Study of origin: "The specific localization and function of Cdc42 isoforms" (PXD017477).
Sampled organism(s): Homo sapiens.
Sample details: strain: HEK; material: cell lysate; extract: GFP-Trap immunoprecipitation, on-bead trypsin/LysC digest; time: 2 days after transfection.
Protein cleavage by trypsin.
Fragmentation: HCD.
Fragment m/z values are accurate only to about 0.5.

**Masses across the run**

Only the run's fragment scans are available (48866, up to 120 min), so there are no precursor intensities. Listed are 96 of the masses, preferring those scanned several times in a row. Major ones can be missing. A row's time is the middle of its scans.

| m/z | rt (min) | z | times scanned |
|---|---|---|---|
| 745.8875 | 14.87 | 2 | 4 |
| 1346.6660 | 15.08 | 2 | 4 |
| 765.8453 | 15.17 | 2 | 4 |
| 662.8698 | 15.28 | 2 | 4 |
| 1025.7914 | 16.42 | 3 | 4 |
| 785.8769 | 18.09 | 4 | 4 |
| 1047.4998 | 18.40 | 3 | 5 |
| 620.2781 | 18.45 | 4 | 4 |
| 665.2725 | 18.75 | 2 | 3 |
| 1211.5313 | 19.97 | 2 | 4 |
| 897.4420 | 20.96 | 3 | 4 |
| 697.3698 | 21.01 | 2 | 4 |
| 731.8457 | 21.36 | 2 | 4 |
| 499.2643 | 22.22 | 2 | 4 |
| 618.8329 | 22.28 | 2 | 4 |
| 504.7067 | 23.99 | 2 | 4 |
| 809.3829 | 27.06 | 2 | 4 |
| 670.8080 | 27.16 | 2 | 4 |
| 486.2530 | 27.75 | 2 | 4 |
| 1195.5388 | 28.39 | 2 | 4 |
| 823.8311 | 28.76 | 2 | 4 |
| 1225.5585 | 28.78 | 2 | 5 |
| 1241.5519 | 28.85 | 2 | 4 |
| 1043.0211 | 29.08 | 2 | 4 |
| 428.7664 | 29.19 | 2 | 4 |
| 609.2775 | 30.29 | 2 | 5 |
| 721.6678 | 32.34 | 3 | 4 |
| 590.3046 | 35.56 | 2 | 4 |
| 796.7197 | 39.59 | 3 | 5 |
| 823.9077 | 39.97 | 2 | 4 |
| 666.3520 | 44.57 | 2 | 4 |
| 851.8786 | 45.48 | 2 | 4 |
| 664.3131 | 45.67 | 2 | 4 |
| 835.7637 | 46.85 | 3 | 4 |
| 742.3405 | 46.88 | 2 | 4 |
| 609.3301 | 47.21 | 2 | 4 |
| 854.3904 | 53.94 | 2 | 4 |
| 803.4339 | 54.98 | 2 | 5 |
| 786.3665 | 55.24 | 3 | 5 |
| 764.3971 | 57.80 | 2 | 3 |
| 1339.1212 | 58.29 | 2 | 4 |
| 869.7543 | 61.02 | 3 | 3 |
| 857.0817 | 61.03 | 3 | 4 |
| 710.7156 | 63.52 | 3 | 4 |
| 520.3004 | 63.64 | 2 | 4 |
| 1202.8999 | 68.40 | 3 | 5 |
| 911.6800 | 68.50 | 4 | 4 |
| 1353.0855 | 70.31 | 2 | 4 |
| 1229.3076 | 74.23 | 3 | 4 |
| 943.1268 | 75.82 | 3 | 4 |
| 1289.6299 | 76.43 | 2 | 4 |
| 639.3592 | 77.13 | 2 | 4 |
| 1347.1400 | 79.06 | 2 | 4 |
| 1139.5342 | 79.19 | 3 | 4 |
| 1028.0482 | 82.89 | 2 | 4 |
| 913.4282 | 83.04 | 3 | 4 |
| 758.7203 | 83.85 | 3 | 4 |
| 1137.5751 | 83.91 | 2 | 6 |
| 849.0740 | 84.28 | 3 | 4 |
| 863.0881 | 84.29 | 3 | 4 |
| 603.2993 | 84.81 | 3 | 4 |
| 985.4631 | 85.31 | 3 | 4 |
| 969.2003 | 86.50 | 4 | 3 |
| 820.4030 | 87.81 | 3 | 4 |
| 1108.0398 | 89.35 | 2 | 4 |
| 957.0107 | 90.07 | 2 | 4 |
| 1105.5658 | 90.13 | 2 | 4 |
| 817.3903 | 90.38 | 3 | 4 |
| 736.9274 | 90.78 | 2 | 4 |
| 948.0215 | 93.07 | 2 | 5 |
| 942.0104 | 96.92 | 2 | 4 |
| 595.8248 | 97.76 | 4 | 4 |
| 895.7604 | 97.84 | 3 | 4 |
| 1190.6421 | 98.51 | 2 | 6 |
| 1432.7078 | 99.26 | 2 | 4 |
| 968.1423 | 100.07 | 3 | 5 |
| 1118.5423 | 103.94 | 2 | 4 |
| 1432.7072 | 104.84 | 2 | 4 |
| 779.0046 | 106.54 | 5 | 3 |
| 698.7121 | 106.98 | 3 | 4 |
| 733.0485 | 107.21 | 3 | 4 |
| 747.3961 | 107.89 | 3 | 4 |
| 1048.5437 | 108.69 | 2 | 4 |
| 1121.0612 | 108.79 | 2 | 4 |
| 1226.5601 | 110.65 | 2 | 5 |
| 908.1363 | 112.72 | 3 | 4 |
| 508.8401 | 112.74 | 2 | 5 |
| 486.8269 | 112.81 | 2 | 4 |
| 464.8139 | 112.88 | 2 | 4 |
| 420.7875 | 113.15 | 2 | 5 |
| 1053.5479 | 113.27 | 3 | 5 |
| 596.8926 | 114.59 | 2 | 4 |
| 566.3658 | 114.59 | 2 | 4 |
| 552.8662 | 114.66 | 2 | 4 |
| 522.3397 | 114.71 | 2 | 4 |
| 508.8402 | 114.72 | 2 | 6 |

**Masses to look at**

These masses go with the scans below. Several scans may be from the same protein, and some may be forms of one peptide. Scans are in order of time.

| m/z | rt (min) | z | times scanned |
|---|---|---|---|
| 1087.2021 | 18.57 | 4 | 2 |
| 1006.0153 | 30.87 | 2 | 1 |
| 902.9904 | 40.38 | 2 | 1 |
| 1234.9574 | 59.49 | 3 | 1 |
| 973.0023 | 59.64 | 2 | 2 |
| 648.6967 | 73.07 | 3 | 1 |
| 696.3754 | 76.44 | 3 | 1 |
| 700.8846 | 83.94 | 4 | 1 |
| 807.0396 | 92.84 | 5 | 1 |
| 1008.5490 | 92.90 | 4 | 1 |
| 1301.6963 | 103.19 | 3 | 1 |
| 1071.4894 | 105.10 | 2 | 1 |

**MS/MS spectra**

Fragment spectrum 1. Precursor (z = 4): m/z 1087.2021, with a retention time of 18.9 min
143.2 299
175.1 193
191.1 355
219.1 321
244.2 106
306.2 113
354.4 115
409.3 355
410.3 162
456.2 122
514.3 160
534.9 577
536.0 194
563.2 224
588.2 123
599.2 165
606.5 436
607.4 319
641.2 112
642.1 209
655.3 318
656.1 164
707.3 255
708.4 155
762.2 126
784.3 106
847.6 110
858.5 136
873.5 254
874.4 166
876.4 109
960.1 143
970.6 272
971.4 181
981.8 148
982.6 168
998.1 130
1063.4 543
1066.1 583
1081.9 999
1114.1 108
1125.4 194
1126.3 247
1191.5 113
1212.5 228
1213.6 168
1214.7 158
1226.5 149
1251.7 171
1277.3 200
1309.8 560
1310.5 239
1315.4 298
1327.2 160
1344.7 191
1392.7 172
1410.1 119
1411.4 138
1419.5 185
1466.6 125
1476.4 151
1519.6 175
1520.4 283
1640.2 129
Fragment ions:
  175.1 y1
  409.3 y3
  707.3 y6
  354.4 y6^2+
  874.4 y7
  534.9 y9^2+
  1125.4 y10
  563.2 y10^2+
  1212.5 y11
  655.3 y12^2+
  1476.4 y28^2+
  219.1 b2
  306.2 b3
  876.4 b8
  1519.6 b28^2+
  873.5 y8-98
  970.6 y9-98
  514.3 y10-98^2+
  606.5 y12-98^2+
  191.1 a2
  1126.3 y22-98^2+ or b32^3+
  1213.6 y11 isotope
Likeliest peptide: SMSDPDQDFDKEPDSDSTKHSTPSNSSNPSGPPS[Phospho]PNSPHR
Estimated confidence: 0.85
Source protein: Serine/threonine-protein kinase MRCK beta (CDC42BPB, Q9Y5S2)

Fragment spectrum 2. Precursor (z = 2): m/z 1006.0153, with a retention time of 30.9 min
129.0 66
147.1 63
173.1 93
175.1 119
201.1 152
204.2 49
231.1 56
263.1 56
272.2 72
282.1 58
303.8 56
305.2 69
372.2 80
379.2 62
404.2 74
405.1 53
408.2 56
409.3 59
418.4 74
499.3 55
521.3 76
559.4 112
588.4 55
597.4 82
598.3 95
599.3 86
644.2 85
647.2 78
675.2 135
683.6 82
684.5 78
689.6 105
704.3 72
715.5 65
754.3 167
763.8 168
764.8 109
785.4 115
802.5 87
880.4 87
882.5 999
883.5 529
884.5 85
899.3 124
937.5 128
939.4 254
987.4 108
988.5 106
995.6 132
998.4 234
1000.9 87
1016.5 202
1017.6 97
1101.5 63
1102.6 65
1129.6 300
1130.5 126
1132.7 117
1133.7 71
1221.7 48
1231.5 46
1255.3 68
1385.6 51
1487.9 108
Fragment ions:
  147.1 y1
  559.4 y4
  785.4 y6
  882.5 y7
  995.6 y8
  1132.7 y9
  201.1 b2
  1016.5 b9
  1129.6 b10
  129.0 y1-18
  282.1 b3-18
  998.4 b9-18
  173.1 a2
  272.2 a3
  1101.5 a10
  883.5 y7 isotope
  1017.6 b9 isotope
  1130.5 b10 isotope
  1133.7 y9 isotope
Likeliest peptide: TVVTEDFSHLPPEQQRK
Estimated confidence: 0.99
Source protein: Cdc42-interacting protein 4 (TRIP10, Q15642)

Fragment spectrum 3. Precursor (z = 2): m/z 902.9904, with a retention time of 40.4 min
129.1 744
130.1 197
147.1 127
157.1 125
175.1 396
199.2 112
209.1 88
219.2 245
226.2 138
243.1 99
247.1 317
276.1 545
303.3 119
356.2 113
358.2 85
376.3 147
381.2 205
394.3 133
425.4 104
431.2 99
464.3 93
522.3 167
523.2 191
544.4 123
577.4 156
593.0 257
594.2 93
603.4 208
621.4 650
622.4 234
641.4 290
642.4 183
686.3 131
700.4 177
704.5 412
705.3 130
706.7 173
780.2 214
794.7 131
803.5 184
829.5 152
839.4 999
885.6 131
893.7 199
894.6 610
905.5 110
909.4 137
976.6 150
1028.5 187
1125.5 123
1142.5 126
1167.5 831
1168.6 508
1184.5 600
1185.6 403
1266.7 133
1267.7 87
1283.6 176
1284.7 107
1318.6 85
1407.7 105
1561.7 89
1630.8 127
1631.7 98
Fragment ions:
  175.1 y1
  303.3 y2
  431.2 y3
  1184.5 y9
  593.0 y9^2+
  1283.6 y10
  706.7 y11^2+
  780.2 y12^2+
  247.1 b2
  394.3 b3
  522.3 b4
  621.4 b5
  976.6 b8
  1630.8 b13
  157.1 y1-18
  1167.5 y9-17
  376.3 b3-18
  603.4 b5-18
  219.2 a2
  544.4 y4 or y8^2+
  700.4 y5 or b6-18
  622.4 b5 isotope
  1168.6 y9-17 isotope
  1185.6 y9 isotope
  1284.7 y10 isotope
  1631.7 b13 isotope
Likeliest peptide: FVFKVPEEERLQQR
Estimated confidence: 0.99
Source protein: Serine/threonine-protein kinase MRCK beta (CDC42BPB, Q9Y5S2)

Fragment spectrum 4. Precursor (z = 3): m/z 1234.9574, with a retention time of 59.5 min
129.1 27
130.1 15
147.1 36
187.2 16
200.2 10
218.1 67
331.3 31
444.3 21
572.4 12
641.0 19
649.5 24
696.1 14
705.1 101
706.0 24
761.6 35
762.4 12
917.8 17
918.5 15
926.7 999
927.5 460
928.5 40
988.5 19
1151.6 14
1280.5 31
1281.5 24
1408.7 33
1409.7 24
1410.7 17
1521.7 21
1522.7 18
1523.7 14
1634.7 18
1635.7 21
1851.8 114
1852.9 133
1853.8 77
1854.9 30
Fragment ions:
  147.1 y1
  331.3 y6^2+
  705.1 b12^2+
  1280.5 b22^2+
  1521.7 b26^2+
  129.1 y1-18
Likeliest peptide: QEDAEEYLGFILN[Deamidated]GLHEEMLNLKKLLSPSNEK
Estimated confidence: 0.50
Source protein: Ubiquitin carboxyl-terminal hydrolase 10 (USP10, Q14694), if the peptide is right

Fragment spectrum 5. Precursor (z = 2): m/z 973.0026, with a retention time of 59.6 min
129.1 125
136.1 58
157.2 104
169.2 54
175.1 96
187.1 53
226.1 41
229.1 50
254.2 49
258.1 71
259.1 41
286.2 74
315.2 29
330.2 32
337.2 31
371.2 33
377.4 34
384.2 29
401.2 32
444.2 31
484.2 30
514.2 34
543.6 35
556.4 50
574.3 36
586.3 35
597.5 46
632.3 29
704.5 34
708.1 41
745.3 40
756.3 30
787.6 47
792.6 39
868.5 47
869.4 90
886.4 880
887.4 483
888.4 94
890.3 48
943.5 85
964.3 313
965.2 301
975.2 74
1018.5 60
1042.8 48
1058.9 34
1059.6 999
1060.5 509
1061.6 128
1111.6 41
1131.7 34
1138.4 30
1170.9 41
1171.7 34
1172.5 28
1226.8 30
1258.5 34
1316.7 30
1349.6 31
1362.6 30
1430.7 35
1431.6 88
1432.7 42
Fragment ions:
  175.1 y1
  574.3 y6
  1059.6 y10
  254.2 b2
  484.2 b4
  597.5 b5
  886.4 b8
  1111.6 b10
  1258.5 b11
  157.2 y1-18
  258.1 y2-18
  330.2 y3-17
  444.2 y5-17
  337.2 b3-18
  868.5 b8-18
  869.4 b8-17
  129.1 a1
  226.1 a2
  964.3 p-18^2+
  887.4 b8 isotope
  1060.5 y10 isotope
Likeliest peptide: RPTEICADPQFIIGGATR
Estimated confidence: 0.90
Source protein: Calpain-2 catalytic subunit (CAPN2, P17655)

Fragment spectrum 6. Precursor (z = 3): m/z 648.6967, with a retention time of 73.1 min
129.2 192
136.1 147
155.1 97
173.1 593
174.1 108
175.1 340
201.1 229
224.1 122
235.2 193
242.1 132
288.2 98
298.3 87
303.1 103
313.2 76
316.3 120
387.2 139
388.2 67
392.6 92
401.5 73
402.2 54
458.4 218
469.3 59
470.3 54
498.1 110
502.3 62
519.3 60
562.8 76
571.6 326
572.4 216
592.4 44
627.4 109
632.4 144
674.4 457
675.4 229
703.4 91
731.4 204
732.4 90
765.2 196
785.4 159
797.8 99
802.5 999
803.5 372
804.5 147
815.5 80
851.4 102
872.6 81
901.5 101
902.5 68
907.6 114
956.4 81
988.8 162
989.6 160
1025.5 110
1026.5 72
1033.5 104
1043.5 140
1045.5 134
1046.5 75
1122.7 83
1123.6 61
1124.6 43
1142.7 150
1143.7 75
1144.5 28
Fragment ions:
  175.1 y1
  288.2 y2
  387.2 y3
  458.4 y4
  674.4 y6
  901.5 y8
  1045.5 y10
  519.3 b4
  632.4 b5
  731.4 b6
  956.4 b9
  1043.5 b10
  502.3 b4-17
  1025.5 b10-18
  785.4 b7-17 or y7-17
  802.5 y7 or b7
  1142.7 y11 or b11
  675.4 y6 isotope
  732.4 b6 isotope
  902.5 y8 isotope
  1046.5 y10 isotope
Likeliest peptide: KFNEIVAPGSVQCLAVLR
Estimated confidence: 0.90
Source protein: Serine/threonine-protein kinase MRCK beta (CDC42BPB, Q9Y5S2)

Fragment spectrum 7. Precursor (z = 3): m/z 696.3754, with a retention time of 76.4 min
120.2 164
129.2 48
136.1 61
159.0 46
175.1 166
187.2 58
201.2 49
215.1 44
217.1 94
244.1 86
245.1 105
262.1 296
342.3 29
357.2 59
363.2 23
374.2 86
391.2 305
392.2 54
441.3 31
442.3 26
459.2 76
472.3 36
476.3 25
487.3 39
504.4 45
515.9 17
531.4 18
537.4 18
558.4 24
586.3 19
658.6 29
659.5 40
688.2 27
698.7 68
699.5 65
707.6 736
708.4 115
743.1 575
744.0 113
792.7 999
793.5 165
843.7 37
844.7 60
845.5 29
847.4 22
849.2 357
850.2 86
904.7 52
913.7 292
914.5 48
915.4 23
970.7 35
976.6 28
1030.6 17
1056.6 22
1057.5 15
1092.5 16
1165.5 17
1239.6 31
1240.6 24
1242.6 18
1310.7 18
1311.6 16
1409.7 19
Fragment ions:
  175.1 y1
  707.6 y13^2+
  743.1 y14^2+
  792.7 y15^2+
  849.2 y16^2+
  913.7 y17^2+
  970.7 y18^2+
  262.1 b2
  391.2 b3
  504.4 b4
  1056.6 y9-17
  244.1 b2-18
  245.1 b2-17
  374.2 b3-17
  487.3 b4-17
  363.2 a3
  476.3 a4
  120.2 imm(F)
  392.2 b3 isotope
  1057.5 y9-17 isotope
Likeliest peptide: FNEIVAPGSVQCLAVLRDR
Estimated confidence: 0.90
Source protein: Serine/threonine-protein kinase MRCK beta (CDC42BPB, Q9Y5S2)

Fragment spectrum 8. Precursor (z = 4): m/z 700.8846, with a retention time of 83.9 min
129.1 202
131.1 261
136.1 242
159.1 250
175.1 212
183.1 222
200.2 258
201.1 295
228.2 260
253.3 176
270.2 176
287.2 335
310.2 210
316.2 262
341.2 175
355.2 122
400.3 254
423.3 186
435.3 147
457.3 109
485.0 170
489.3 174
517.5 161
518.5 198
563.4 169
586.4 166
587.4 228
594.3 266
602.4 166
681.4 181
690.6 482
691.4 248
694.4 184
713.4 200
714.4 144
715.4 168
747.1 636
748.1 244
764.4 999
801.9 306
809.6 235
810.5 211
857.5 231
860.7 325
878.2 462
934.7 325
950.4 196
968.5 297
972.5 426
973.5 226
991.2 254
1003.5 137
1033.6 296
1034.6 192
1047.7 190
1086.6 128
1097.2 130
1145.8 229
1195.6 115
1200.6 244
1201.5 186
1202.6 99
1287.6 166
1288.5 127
Fragment ions:
  457.3 y3
  1033.6 y8
  517.5 y8^2+
  690.6 y11^2+
  747.1 y12^2+
  860.7 y14^2+
  270.2 b2
  594.3 b5
  681.4 b6
  341.2 b6^2+
  968.5 b9
  485.0 b9^2+
  1195.6 b11
  129.1 y1-18
  950.4 b9-18
  972.5 b18-18^2+
  136.1 imm(Y)
  1034.6 y8 isotope
Likeliest peptide: IRPLNSEGTLNLLNCEPPRLIYFK
Estimated confidence: 0.90
Source protein: Serine/threonine-protein kinase MRCK beta (CDC42BPB, Q9Y5S2)

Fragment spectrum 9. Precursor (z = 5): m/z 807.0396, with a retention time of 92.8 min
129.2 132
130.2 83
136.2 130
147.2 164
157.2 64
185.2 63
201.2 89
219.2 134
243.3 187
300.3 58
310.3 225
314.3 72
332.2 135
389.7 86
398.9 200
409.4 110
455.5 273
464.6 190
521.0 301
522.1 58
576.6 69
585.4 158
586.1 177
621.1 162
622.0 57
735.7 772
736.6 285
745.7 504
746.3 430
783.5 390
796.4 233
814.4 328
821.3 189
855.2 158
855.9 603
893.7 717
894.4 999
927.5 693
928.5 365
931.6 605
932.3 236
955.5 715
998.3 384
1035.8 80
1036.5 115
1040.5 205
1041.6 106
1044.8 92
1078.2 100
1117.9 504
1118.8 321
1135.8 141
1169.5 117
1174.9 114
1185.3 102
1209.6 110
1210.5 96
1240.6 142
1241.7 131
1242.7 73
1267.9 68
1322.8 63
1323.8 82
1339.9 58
Fragment ions:
  147.2 y1
  310.3 y2
  409.4 y3
  735.7 y12^2+
  1117.9 y19^2+
  745.7 y19^3+
  783.5 y20^3+
  1339.9 y23^2+
  893.7 y23^3+
  931.6 y24^3+
  998.3 y26^3+
  1035.8 y27^3+
  814.4 b9
  927.5 b10
  464.6 b10^2+
  1040.5 b11
  521.0 b11^2+
  1169.5 b12
  585.4 b12^2+
  1240.6 b13
  621.1 b13^2+
  129.2 y1-18
  1323.8 y11-18
  796.4 b9-18
  855.2 y22^3+ or b25^3+
  136.2 imm(Y)
  928.5 b10 isotope
  1041.6 b11 isotope
  1241.7 b13 isotope
Likeliest peptide: KD[-18.0106]GNASGTTLLEALDCILPPTRPTDKPLRLPLQDVYK
Estimated confidence: 0.10
Also possible: KDGNAS[-18.0106]GTTLLEALDCILPPTRPTDKPLRLPLQDVYK 0.10; KDGNASGT[-18.0106]TLLEALDCILPPTRPTDKPLRLPLQDVYK 0.10; KDGNASGTT[-18.0106]LLEALDCILPPTRPTDKPLRLPLQDVYK 0.10
Positional isomers that this scan does not fully resolve.
Source protein: Elongation factor 1-alpha 1 (EEF1A1, P68104) (or a close relative), if the peptide is right

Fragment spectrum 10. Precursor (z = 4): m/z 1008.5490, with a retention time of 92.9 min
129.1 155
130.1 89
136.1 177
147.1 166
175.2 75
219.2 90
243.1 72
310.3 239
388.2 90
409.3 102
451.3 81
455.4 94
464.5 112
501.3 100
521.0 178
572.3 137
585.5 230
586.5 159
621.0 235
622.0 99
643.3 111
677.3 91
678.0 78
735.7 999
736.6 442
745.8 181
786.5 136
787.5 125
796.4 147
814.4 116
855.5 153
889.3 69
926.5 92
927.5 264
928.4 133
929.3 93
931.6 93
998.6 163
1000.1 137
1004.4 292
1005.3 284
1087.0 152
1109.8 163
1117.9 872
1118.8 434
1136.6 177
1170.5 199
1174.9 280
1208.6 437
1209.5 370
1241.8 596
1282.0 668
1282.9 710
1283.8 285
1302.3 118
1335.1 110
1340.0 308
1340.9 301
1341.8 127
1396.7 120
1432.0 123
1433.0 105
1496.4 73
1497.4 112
Fragment ions:
  147.1 y1
  310.3 y2
  409.3 y3
  735.7 y12^2+
  1117.9 y19^2+
  745.8 y19^3+
  1340.0 y23^2+
  1396.7 y24^2+
  931.6 y24^3+
  1432.0 y25^2+
  1496.4 y26^2+
  814.4 b9
  927.5 b10
  464.5 b10^2+
  521.0 b11^2+
  585.5 b12^2+
  621.0 b13^2+
  677.3 b14^2+
  786.5 b16^2+
  1282.0 b25^2+
  1208.6 b34^3+
  1241.8 b35^3+
  129.1 y1-18
  451.3 b5-17
  796.4 b9-18
  1004.4 p-18^4+
  136.1 imm(Y)
  928.4 b10 isotope
Likeliest peptide: KD[-18.0106]GNASGTTLLEALDCILPPTRPTDKPLRLPLQDVYK
Estimated confidence: 0.20
Also possible: KDGNAS[-18.0106]GTTLLEALDCILPPTRPTDKPLRLPLQDVYK 0.05; KDGNASGT[-18.0106]TLLEALDCILPPTRPTDKPLRLPLQDVYK 0.05; KDGNASGTT[-18.0106]LLEALDCILPPTRPTDKPLRLPLQDVYK 0.05
Positional isomers that this scan does not fully resolve.
Source protein: Elongation factor 1-alpha 1 (EEF1A1, P68104) (or a close relative), if the peptide is right

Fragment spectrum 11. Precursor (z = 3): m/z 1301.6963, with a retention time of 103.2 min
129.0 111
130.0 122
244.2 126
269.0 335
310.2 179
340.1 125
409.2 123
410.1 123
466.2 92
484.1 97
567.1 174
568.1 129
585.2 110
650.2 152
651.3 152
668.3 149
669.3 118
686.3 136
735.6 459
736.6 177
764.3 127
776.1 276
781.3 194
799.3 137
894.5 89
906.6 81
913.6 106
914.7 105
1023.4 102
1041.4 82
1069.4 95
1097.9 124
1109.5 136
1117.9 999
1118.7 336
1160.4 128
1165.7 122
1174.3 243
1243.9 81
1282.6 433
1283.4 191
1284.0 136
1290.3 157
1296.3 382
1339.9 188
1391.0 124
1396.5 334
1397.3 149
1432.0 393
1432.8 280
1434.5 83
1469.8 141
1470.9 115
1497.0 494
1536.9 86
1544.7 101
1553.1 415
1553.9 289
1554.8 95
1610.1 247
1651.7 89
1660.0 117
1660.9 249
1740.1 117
Fragment ions:
  310.2 y2
  1469.8 y12
  735.6 y12^2+
  1069.4 y18^2+
  1117.9 y19^2+
  1174.3 y20^2+
  1282.6 y22^2+
  1339.9 y23^2+
  1396.5 y24^2+
  1432.0 y25^2+
  1553.1 y27^2+
  1660.0 y29^2+
  269.0 b3
  340.1 b4
  484.1 b6
  585.2 b7
  686.3 b8
  799.3 b9
  1041.4 b11
  1109.5 b22^2+
  1160.4 b23^2+
  129.0 y1-18
  130.0 y1-17
  410.1 b5-17
  466.2 b6-18
  567.1 b7-18
  668.3 b8-18
  781.3 b9-18
  894.5 b10-18
  1023.4 b11-18
  409.2 y3 or b5-18
  1470.9 y12 isotope
Likeliest peptide: D[-18.0106]GNASGTTLLEALDCILPPTRPTDKPLRLPLQDVYK
Estimated confidence: 0.35
Source protein: Elongation factor 1-alpha 1 (EEF1A1, P68104) (or a close relative), if the peptide is right

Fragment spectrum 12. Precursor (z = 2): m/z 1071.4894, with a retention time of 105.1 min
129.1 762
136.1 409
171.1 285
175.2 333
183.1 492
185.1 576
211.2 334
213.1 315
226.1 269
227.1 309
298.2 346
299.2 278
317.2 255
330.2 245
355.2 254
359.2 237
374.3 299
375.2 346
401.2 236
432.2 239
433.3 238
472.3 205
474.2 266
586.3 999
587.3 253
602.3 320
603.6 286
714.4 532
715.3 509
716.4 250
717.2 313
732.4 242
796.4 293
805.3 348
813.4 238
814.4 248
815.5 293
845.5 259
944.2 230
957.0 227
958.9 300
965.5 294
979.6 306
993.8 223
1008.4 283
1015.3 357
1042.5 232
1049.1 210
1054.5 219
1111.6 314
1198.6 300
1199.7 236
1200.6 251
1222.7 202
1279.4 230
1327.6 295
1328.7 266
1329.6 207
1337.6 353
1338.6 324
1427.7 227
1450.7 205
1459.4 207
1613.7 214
Fragment ions:
  175.2 y1
  586.3 y6
  814.4 y8
  1337.6 y13
  1450.7 y14
  330.2 b3
  805.3 b8
  1427.7 b14
  796.4 y8-18
  587.3 y6 isotope
  1338.6 y13 isotope
Likeliest peptide: TMPSACTLVM[+15.9949]CSSVESGLPGR
Estimated confidence: 0.90
Source protein: Pulmonary surfactant-associated protein D (SFTPD, P35247)

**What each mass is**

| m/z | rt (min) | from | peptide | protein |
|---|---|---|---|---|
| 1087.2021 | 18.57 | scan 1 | SMSDPDQDFDKEPDSDSTKHSTPSNSSNPSGPPS[Phospho]PNSPHR | CDC42BPB |
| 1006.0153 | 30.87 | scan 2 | TVVTEDFSHLPPEQQRK | TRIP10 |
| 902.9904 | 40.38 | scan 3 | FVFKVPEEERLQQR | CDC42BPB |
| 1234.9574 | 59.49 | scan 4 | QEDAEEYLGFILN[Deamidated]GLHEEMLNLKKLLSPSNEK (uncertain) | USP10, if the peptide is right |
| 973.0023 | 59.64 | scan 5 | RPTEICADPQFIIGGATR | CAPN2 |
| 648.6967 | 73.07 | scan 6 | KFNEIVAPGSVQCLAVLR | CDC42BPB |
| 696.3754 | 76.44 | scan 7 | FNEIVAPGSVQCLAVLRDR | CDC42BPB |
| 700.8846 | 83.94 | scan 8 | IRPLNSEGTLNLLNCEPPRLIYFK | CDC42BPB |
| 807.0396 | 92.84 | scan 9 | KD[-18.0106]GNASGTTLLEALDCILPPTRPTDKPLRLPLQDVYK (only a guess) | EEF1A1 (or a close relative), if the peptide is right |
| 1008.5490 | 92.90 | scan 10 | KD[-18.0106]GNASGTTLLEALDCILPPTRPTDKPLRLPLQDVYK (only a guess) | EEF1A1 (or a close relative), if the peptide is right |
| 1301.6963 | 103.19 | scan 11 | D[-18.0106]GNASGTTLLEALDCILPPTRPTDKPLRLPLQDVYK (only a guess) | EEF1A1 (or a close relative), if the peptide is right |
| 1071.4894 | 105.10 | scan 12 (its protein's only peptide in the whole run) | TMPSACTLVM[+15.9949]CSSVESGLPGR | SFTPD (rests on one peptide) |

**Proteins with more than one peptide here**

- Scans 1, 3, 6, 7 and 8: 5 peptides of Serine/threonine-protein kinase MRCK beta (CDC42BPB, Q9Y5S2). These scans cover residues 1366-1385, 1503-1526, 1556-1569 and 1657-1696 of its 1711 residues.